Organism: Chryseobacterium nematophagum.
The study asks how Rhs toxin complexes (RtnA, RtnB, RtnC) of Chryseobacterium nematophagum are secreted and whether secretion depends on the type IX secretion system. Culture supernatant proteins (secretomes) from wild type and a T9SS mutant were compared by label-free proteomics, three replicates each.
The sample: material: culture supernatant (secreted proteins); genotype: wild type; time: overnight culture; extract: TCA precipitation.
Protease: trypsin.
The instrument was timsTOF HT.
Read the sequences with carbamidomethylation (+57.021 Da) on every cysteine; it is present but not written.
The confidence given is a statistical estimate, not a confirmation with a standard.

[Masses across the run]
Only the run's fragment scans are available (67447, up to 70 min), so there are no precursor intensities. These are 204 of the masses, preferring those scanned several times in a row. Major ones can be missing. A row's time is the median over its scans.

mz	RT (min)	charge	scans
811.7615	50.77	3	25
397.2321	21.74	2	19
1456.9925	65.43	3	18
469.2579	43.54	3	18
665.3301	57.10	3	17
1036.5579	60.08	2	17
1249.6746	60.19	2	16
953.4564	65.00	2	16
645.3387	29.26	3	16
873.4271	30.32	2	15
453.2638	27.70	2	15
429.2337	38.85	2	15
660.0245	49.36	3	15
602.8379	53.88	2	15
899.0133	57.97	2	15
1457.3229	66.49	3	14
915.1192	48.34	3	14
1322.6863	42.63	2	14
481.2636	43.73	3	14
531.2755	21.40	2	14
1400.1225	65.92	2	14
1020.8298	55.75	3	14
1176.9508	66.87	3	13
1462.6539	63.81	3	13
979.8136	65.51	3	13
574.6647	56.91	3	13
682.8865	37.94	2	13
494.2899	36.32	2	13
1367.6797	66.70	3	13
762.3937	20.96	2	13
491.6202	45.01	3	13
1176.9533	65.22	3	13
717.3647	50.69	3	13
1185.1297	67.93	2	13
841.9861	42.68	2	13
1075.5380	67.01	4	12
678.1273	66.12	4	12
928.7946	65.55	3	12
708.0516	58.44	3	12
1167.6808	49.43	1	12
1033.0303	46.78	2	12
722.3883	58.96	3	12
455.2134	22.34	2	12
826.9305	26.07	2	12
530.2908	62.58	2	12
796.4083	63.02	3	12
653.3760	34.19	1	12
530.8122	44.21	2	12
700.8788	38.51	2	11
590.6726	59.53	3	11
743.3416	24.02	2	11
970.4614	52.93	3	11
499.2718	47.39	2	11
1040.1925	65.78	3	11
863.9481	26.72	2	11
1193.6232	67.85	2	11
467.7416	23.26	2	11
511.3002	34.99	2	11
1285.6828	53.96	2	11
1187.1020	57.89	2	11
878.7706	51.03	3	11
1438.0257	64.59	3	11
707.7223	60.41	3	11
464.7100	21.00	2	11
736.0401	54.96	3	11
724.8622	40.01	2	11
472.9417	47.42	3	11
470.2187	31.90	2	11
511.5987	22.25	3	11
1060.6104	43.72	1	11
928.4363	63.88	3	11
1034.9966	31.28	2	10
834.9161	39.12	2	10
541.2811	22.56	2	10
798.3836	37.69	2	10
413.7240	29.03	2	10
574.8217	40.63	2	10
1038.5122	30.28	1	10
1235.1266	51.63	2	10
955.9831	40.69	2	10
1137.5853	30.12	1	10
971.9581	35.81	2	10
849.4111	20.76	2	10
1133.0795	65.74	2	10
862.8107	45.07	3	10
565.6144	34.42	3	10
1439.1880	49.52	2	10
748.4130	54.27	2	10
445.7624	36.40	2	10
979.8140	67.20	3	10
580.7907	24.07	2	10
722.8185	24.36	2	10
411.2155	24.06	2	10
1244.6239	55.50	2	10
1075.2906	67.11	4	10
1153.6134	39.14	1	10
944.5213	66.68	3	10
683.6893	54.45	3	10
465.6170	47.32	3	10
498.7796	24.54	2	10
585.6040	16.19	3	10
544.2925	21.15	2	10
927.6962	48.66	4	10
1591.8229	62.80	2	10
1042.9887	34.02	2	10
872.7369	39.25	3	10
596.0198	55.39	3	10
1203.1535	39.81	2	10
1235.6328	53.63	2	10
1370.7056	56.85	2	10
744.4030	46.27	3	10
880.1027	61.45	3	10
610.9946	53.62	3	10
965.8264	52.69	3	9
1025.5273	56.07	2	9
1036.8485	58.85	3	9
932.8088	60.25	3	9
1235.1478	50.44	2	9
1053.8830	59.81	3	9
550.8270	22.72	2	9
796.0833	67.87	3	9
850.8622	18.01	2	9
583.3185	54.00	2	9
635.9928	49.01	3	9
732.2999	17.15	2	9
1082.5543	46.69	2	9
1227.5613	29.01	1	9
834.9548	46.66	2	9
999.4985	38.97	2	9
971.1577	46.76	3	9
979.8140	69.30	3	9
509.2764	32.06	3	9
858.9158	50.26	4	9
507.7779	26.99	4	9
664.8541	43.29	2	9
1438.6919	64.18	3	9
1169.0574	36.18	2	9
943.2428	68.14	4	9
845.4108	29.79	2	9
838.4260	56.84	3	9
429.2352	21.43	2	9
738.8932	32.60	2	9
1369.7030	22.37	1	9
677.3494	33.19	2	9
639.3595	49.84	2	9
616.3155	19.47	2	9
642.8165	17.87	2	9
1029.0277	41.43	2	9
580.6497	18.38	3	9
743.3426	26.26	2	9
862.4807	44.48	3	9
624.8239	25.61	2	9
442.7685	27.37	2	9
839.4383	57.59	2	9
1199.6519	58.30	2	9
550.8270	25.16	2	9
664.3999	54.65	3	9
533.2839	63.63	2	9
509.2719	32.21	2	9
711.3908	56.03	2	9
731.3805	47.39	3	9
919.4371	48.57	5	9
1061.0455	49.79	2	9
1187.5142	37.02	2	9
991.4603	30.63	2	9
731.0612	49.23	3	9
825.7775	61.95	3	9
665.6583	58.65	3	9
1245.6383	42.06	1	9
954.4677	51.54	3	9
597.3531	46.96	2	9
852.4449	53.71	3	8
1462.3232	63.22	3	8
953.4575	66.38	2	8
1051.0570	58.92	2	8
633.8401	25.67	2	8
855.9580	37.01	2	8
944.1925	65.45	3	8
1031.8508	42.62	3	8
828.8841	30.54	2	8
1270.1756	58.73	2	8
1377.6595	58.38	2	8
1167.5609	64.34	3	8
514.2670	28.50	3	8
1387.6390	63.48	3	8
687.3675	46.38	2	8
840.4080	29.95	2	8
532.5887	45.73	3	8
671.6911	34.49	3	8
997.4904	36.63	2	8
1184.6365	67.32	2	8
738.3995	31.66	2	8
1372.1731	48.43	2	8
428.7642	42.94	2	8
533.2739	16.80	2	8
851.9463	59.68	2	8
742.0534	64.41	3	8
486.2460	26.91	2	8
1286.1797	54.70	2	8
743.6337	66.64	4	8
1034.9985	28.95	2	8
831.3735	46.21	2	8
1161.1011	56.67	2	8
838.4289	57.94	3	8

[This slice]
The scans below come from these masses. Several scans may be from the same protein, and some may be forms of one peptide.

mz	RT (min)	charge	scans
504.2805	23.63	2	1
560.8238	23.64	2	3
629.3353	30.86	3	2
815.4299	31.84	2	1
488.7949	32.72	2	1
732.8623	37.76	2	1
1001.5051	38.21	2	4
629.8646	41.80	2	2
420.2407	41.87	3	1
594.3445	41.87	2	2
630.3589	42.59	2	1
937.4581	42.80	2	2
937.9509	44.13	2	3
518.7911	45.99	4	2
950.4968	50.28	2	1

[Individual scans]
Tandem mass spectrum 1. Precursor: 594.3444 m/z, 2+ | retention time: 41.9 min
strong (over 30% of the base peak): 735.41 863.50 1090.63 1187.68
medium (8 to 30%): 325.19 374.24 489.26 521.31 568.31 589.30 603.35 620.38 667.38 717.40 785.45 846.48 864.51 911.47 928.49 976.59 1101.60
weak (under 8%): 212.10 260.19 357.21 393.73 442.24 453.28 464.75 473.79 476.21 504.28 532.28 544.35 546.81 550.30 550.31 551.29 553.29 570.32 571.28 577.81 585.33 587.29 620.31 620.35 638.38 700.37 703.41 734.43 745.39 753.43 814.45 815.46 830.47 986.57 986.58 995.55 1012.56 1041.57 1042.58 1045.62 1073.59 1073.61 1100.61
Putative IDs:
#1 PNIKDVFNLK (99%)
Peak labels: 212.10: b2; 260.19: y2; 325.19: b3; 357.21: y3-NH3; 374.24: y3; 453.28: b4; 464.75: b8++; 476.21: internal DVFN; 504.28: y4-NH3; 521.31: y4; 550.30: b5-H2O; 551.29: b5-NH3; 568.31: b5; 603.35: y5-NH3; 620.38: y5; 667.38: b6; 717.40: y6-H2O; 735.41: y6; 814.45: b7; 846.48: y7-NH3; 863.50: y7; 911.47: b8-NH3; 928.49: b8; 976.59: y8; 1041.57: b9; 1073.59: y9-NH3; 1090.63: y9; 1187.68: precursor

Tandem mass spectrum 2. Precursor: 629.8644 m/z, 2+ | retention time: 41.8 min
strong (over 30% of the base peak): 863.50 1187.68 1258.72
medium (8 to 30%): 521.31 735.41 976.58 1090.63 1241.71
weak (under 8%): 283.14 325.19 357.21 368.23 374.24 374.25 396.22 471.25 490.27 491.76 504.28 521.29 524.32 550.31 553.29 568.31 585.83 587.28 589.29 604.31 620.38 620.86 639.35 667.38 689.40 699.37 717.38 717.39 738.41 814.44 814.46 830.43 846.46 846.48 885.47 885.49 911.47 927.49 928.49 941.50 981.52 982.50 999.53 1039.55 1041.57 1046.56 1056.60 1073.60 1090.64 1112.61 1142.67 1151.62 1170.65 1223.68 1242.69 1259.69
Against scan 1, the neutral mass is about 71.04 Da heavier. Shared peaks include that scan's y3, y4, y5, y6, y7, y8 and y9. Shifted by that mass: that scan's b2 to 283.14 (b3 here), b3 to 396.22 (b4 here), b4 to 524.32 (b5 here), b5 to 639.35 (b6 here), b6 to 738.41 (b7 here).
Putative IDs:
#1 APNIKDVFNLK (99%)
Peak labels: 283.14: b3; 325.19: internal PNI; 357.21: y3-NH3; 368.23: a4; 374.24: y3; 396.22: b4; 471.25: internal NIKD; 504.28: y4-NH3; 521.31: y4; 524.32: b5; 568.31: internal PNIKD; 585.83: y10-NH3++; 620.38: y5; 620.86: precursor-H2O++; 639.35: b6; 667.38: internal PNIKDV; 717.39: y6-H2O; 735.41: y6; 738.41: b7; 846.48: y7-NH3; 863.50: y7; 885.49: b8; 976.58: y8; 981.52: b9-H2O; 982.50: b9-NH3; 999.53: b9; 1073.60: y9-NH3; 1090.63: y9; 1112.61: b10; 1170.65: y10-NH3; 1187.68: y10; 1258.72: precursor

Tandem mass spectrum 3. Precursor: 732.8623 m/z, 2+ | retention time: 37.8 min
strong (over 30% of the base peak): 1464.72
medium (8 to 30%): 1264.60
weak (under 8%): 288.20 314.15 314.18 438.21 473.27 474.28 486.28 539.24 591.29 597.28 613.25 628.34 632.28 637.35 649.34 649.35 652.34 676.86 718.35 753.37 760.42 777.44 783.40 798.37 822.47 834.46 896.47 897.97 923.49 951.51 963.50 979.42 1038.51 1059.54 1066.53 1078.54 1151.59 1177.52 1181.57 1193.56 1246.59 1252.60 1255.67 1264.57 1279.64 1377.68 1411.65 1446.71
Putative IDs:
#1 NAGAIDGITINDYK (90%)
Peak labels: 314.15: b4; 539.24: y4; 652.34: y5; 753.37: y6; 923.49: y8; 1038.51: y9; 1151.59: y10; 1279.64: y12

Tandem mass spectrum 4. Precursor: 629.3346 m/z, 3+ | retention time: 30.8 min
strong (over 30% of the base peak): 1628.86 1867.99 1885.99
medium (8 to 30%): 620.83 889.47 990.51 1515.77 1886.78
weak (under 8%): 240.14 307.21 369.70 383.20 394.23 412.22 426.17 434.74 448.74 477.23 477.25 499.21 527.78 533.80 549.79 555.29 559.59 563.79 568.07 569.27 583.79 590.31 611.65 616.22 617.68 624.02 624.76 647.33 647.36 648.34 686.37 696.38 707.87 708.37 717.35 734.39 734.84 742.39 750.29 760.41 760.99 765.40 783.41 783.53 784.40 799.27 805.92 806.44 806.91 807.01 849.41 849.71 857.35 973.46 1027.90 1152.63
Putative IDs:
#1 EKITSSHLTELGLSDQK (99%)
Peak labels: 240.14: b2-H2O; 383.20: b7-H2O++; 448.74: b8++; 477.23: y4; 563.79: b10++; 590.31: y5; 620.83: y11++; 647.33: y6; 696.38: b13-H2O++; 707.87: y13++; 708.37: y13++ iso1; 760.41: y7; 765.40: b7-H2O; 783.41: b7; 805.92: y15-H2O++; 889.47: y8; 990.51: y9; 1515.77: y14; 1628.86: y15; 1885.99: precursor

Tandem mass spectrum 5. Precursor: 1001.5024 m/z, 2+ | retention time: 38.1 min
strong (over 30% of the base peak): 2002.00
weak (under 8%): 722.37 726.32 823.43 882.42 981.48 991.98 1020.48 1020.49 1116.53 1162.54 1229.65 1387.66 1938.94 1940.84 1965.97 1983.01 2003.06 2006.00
Putative IDs:
#1 KMQQVGTISQEFYTDVK (60%)
Peak labels: 1116.53: y9; 1387.66: y12; 2002.00: precursor

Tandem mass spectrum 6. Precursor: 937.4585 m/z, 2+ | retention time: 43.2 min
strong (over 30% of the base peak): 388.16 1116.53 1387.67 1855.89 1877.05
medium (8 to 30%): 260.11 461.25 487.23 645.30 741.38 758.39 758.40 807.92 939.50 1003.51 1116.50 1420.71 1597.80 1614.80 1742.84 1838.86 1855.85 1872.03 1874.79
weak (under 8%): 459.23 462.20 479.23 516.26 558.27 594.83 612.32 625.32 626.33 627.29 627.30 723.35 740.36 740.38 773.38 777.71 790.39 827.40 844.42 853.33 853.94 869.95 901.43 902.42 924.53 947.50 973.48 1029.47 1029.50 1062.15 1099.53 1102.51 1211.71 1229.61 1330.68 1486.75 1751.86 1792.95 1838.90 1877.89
Putative IDs:
#1 MQQVGTISQEFYTDVK (99%)
Peak labels: 260.11: b2; 388.16: b3; 459.23: a4; 487.23: b4; 625.32: y5; 627.30: b6-H2O; 645.30: b6; 740.38: b7-H2O; 758.39: b7; 827.40: b8-H2O; 901.43: y7; 973.48: b9; 1029.50: y8; 1102.51: b10; 1116.53: y9; 1229.61: y10; 1387.67: y12; 1486.75: y13; 1597.80: y14-NH3; 1614.80: y14; 1742.84: y15

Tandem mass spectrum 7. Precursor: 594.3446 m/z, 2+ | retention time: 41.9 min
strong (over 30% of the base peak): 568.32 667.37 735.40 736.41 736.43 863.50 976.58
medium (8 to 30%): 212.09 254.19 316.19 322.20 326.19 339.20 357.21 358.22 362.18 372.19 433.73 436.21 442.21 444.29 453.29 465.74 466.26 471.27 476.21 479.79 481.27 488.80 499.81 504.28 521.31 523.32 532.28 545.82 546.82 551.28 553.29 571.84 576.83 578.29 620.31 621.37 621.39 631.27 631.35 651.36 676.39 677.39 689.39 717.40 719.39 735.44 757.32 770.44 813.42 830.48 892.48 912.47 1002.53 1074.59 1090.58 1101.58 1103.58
Same precursor as scan 1 and at about the same time. The peaks in common include scan 1's b4, b5, b6, y4, y6, y7 and y8.
Putative IDs:
#1 PNIKDVFNLK (99%)
Peak labels: 357.21: y3-NH3; 453.29: b4; 479.79: y8-H2O++; 488.80: y8++; 504.28: y4-NH3; 521.31: y4; 545.82: y9++; 551.28: b5-NH3; 568.32: b5; 667.37: b6; 717.40: y6-H2O; 735.40: y6; 863.50: y7; 976.58: y8

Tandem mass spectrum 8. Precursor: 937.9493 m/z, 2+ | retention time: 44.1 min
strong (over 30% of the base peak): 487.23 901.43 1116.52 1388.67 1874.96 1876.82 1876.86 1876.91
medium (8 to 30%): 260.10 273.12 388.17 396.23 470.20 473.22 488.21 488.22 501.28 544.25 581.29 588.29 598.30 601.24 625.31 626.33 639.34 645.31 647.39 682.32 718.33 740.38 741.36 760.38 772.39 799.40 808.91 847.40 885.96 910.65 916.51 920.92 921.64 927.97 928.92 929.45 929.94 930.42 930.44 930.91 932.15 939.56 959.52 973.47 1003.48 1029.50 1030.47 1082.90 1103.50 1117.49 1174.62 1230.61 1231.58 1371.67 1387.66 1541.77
Putative IDs:
#1 MQQVGTISQEFYTDVK as its M+1 isotope (75%)
#2 MQQVGTISQ[+0.9840]EFYTDVK (10%)
Either deamidation, or the instrument picked a heavier isotope.
Peak labels for the leading candidate: 260.10: b2; 388.17: b3; 470.20: b4-NH3; 487.23: b4; 544.25: b5; 625.31: y5; 645.31: b6; 740.38: b7-H2O; 741.36: b7-NH3; 772.39: y6; 799.40: y14-NH3++; 901.43: y7; 928.92: precursor-NH3++; 973.47: b9; 1029.50: y8; 1116.52: y9; 1231.58: b11-H2O; 1387.66: y12; 1388.67: y12 iso1

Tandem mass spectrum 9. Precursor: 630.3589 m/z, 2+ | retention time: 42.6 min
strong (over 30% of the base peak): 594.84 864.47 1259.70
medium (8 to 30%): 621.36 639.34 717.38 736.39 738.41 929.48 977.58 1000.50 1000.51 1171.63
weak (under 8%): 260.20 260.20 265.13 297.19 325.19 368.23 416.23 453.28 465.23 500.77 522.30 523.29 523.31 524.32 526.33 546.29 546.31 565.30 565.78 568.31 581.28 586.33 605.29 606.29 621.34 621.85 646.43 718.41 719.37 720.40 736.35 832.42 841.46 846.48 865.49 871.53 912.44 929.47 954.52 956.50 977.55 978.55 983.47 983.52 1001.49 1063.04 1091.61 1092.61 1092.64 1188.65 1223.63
Against scan 2, the neutral mass is about 0.99 Da heavier. The peaks in common include scan 2's b5, b6 and b7. Moved by the same mass: scan 2's b9 to 1000.51, y4 to 522.30, y5 to 621.36, y6 to 736.39, y7 to 864.47.
Putative IDs:
#1 APNIKDVFN[+0.9840]LK (98%)
Peak labels: 260.20: y2; 265.13: b3-H2O; 325.19: internal PNI; 500.77: b9++; 522.30: y4; 524.32: b5; 546.31: y9++; 568.31: internal PNIKD; 586.33: y10-NH3++; 594.84: y10++; 621.34: b6-H2O; 621.36: y5; 621.85: precursor-NH3++; 639.34: b6; 719.37: y6-NH3; 720.40: b7-H2O; 736.39: y6; 738.41: b7; 846.48: y7-H2O; 864.47: y7; 977.58: y8; 983.47: b9-NH3; 1000.51: b9; 1091.61: y9; 1092.61: y9 iso1; 1171.63: y10-NH3; 1188.65: y10; 1259.70: precursor

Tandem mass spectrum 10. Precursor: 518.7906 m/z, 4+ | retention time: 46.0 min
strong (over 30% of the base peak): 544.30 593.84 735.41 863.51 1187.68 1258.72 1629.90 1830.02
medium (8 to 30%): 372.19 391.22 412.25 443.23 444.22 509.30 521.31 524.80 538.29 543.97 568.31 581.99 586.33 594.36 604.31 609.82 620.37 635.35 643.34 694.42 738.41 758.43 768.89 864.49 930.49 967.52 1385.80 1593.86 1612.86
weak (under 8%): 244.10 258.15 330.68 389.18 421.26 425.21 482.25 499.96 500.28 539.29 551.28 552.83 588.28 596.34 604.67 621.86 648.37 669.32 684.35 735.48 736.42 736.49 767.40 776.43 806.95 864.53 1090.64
Compared with scan 2, the neutral mass is about 813.42 Da heavier. The peaks in common include that scan's y4, y5, y6, y7, y9 and y10.
Putative IDs:
#1 ELSLNEKAPNIKDVFNLK (99%)
Peak labels: 258.15: internal EK; 372.19: internal NEK; 443.23: internal NEKA; 521.31: y4; 539.29: b5-H2O; 543.97: y14+++; 568.31: internal PNIKD; 620.37: y5; 648.37: y17+++; 669.32: b6-NH3; 735.41: y6; 758.43: y13++; 776.43: b14++; 806.95: y14-NH3++; 863.51: y7; 1090.64: y9; 1187.68: y10; 1258.72: y11; 1612.86: y14-NH3; 1629.90: y14; 1830.02: y16

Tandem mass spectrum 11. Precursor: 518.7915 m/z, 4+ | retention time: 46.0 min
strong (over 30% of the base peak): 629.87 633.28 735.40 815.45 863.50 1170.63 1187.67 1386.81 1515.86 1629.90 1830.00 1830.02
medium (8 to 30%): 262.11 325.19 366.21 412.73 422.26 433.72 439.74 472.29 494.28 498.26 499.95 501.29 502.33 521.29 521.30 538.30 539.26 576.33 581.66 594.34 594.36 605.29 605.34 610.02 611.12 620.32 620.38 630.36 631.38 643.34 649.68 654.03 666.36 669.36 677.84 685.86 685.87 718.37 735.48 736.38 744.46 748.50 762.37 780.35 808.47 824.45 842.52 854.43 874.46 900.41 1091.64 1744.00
Same precursor as scan 10 and at about the same time. The peaks in common include scan 10's y4, y5, y6, y7, y10, y14 and y16.
Putative IDs:
#1 ELSLNEKAPNIKDVFNLK (99%)
Peak labels: 325.19: internal PNI; 521.30: y4; 581.66: y15+++; 594.34: y10++; 620.38: y5; 629.87: y11++; 718.37: y6-NH3; 735.40: y6; 815.45: y14++; 863.50: y7; 1187.67: y10; 1386.81: y12; 1515.86: y13; 1629.90: y14; 1830.02: y16
Looks chimeric with: IFDEAGKLISSAPLEINKK (4+), giving 502.33: y4; 631.38: y5; 633.28: b6; 744.46: y6; 874.46: b8

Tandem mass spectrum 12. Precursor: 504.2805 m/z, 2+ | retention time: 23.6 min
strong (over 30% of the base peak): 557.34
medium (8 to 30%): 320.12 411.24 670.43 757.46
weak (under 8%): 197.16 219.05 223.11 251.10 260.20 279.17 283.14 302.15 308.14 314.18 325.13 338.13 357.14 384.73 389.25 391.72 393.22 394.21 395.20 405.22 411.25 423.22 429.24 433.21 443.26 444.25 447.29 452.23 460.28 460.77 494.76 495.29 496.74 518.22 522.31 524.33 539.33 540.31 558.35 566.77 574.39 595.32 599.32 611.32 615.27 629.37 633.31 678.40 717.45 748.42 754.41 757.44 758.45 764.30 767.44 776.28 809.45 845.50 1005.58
Putative IDs:
#1 SYSIPANKK (99%)
Peak labels: 223.11: a2; 251.10: b2; 279.17: y5++; 283.14: internal PAN; 320.12: b3-H2O; 338.13: b3; 389.25: y3; 411.24: internal PANK; 433.21: b4-H2O; 443.26: y4-NH3; 460.28: y4; 460.77: y8++; 540.31: y5-NH3; 557.34: y5; 670.43: y6; 757.46: y7

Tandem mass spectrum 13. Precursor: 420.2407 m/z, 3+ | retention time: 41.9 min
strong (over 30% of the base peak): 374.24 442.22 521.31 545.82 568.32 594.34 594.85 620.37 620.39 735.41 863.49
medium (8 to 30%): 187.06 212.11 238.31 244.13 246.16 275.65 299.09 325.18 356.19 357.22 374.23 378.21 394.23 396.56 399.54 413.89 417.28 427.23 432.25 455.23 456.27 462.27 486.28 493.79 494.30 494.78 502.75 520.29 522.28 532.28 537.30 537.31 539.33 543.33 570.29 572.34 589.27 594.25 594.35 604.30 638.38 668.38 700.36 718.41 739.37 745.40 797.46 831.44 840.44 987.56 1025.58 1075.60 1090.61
The same neutral mass as scan 2, at another charge and at about the same time. Recurring here: that scan's y3, y4, y5, y6, y7 and y9.
Putative IDs:
#1 APNIKDVFNLK (99%)
Peak labels: 325.18: internal PNI; 357.22: y3-NH3; 374.24: y3; 378.21: b4-H2O; 396.56: y10+++; 432.25: y7++; 521.31: y4; 537.30: y9-NH3++; 545.82: y9++; 594.34: y10++; 620.37: y5; 735.41: y6; 863.49: y7; 1090.61: y9

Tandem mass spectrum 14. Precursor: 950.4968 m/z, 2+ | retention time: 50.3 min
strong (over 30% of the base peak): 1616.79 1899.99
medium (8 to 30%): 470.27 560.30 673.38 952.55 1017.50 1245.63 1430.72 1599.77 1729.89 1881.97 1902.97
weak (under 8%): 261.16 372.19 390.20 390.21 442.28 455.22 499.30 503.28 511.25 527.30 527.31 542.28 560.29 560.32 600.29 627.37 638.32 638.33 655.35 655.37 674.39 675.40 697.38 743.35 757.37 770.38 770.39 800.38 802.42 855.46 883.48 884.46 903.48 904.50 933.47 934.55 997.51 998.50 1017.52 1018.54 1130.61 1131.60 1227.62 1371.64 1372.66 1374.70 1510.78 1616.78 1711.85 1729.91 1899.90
Putative IDs:
#1 LGIWGQDINTEIGLENK (99%)
Peak labels: 261.16: y2; 372.19: y3-H2O; 390.20: y3; 442.28: a4; 470.27: b4; 499.30: a5; 503.28: y4; 527.30: b5; 560.30: y5; 638.33: b6-NH3; 655.35: b6; 655.37: y6-H2O; 673.38: y6; 770.38: b7; 800.38: y14-NH3++; 802.42: y7; 883.48: b8; 903.48: y8; 997.51: b9; 1017.52: y9; 1130.61: y10; 1227.62: b11; 1245.63: y11; 1430.72: y13; 1510.78: b14; 1599.77: y14-NH3; 1616.79: y14; 1711.85: y15-H2O; 1729.89: y15; 1899.99: precursor

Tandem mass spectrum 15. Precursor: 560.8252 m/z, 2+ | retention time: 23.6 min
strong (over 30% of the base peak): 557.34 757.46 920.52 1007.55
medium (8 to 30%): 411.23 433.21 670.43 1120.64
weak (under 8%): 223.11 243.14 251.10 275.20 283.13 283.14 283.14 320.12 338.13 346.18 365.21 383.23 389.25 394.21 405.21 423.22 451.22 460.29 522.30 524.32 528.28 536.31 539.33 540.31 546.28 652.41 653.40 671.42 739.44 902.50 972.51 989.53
Relative to scan 12, this peptide measures about 113.09 Da heavier. The peaks in common include scan 12's y3, y4, y5, y6 and y7. Shifted by that mass: that scan's b3 to 451.22 (b4 here).
Putative IDs:
#1 ISYSIPANKK (99%)
Peak labels: 243.14: internal NK; 275.20: y2; 283.14: internal PAN; 320.12: internal SYS-H2O; 338.13: internal SYS; 346.18: b3-H2O; 389.25: y3; 411.23: internal PANK; 423.22: a4; 433.21: b4-H2O; 451.22: b4; 460.29: y4; 540.31: y5-NH3; 557.34: y5; 653.40: y6-NH3; 670.43: y6; 739.44: y7-H2O; 757.46: y7; 920.52: y8; 989.53: y9-H2O; 1007.55: y9; 1120.64: precursor

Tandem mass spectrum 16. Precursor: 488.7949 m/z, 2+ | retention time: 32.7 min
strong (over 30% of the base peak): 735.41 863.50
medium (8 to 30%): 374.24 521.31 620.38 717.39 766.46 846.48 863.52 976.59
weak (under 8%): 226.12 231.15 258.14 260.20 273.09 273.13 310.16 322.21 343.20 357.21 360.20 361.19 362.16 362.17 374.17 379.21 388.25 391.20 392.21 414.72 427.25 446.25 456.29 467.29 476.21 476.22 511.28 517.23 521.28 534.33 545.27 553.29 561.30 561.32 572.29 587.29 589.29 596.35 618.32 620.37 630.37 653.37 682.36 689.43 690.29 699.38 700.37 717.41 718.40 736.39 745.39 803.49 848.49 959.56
Against scan 1, the neutral mass is about 211.10 Da lighter. Recurring here: that scan's y2, y3, y4, y5, y6 and y7. Moved by the same mass: that scan's b5 to 357.21 (b3 here), b6 to 456.29 (b4 here), b8 to 717.39 (b6 here).
Putative IDs:
#1 IKDVFNLK (99%)
Peak labels: 260.20: y2; 343.20: internal KDV; 357.21: b3; 361.19: internal VFN; 362.17: internal DVF; 374.24: y3; 456.29: b4; 476.22: internal DVFN; 521.31: y4; 620.38: y5; 699.38: b6-H2O; 700.37: b6-NH3; 717.39: b6; 735.41: y6; 846.48: y7-NH3; 863.50: y7; 976.59: precursor

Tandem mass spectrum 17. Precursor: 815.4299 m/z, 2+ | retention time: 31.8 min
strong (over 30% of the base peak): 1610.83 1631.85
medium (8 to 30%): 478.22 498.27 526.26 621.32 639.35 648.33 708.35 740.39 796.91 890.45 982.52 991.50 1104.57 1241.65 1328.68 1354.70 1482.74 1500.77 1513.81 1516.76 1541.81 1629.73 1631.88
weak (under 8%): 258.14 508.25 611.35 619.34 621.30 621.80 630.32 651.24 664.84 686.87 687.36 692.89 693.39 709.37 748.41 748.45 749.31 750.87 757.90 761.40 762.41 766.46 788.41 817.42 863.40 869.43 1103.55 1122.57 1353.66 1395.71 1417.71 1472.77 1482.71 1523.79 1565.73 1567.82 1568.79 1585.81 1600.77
Putative IDs:
#1 ITSSHLTELGLSDQ[+0.9840]K (99%)
Peak labels: 258.14: y2-H2O; 478.22: y4; 498.27: a5; 508.25: b5-H2O; 526.26: b5; 611.35: a6; 621.32: y11++; 630.32: y6-H2O; 639.35: b6; 648.33: y6; 664.84: y12++; 708.35: y13++; 740.39: b7; 761.40: y7; 869.43: b8; 890.45: y8; 982.52: b9; 991.50: y9; 1104.57: y10; 1241.65: y11; 1328.68: y12; 1354.70: b13; 1516.76: y14

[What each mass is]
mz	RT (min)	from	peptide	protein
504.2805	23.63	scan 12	SYSIPANKK	Uncharacterized protein (A0A3M7L745)
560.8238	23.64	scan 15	ISYSIPANKK	Uncharacterized protein (A0A3M7L745)
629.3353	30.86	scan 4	EKITSSHLTELGLSDQK	Uncharacterized protein (A0A3M7L745)
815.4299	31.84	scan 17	ITSSHLTELGLSDQ[+0.9840]K	Uncharacterized protein (A0A3M7L745)
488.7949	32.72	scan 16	IKDVFNLK	Uncharacterized protein (A0A3M7L745)
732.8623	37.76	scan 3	NAGAIDGITINDYK	Uncharacterized protein (A0A3M7L745)
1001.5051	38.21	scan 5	KMQQVGTISQEFYTDVK (uncertain)	Uncharacterized protein (A0A3M7L745), if the peptide is right
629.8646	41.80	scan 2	APNIKDVFNLK	Uncharacterized protein (A0A3M7L745)
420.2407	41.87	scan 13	APNIKDVFNLK	Uncharacterized protein (A0A3M7L745)
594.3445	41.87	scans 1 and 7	PNIKDVFNLK	Uncharacterized protein (A0A3M7L745)
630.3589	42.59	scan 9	APNIKDVFN[+0.9840]LK	Uncharacterized protein (A0A3M7L745)
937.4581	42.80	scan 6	MQQVGTISQEFYTDVK	Uncharacterized protein (A0A3M7L745)
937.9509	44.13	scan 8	MQQVGTISQEFYTDVK as its M+1 isotope (uncertain)	Uncharacterized protein (A0A3M7L745)
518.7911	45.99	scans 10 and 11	ELSLNEKAPNIKDVFNLK	Uncharacterized protein (A0A3M7L745)
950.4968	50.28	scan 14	LGIWGQDINTEIGLENK	Uncharacterized protein (A0A3M7L745)

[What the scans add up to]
- Scans 1, 2, 3, 4, 6, 7, 8, 9, 10, 11, 12, 13, 14, 15, 16 and 17: 11 peptides of Uncharacterized protein (D1632_13190, A0A3M7L745). These scans cover residues 85-101, 112-125, 210-226, 243-252, 305-320 and 325-342 of its 342 residues. Scan 5 may belong here too.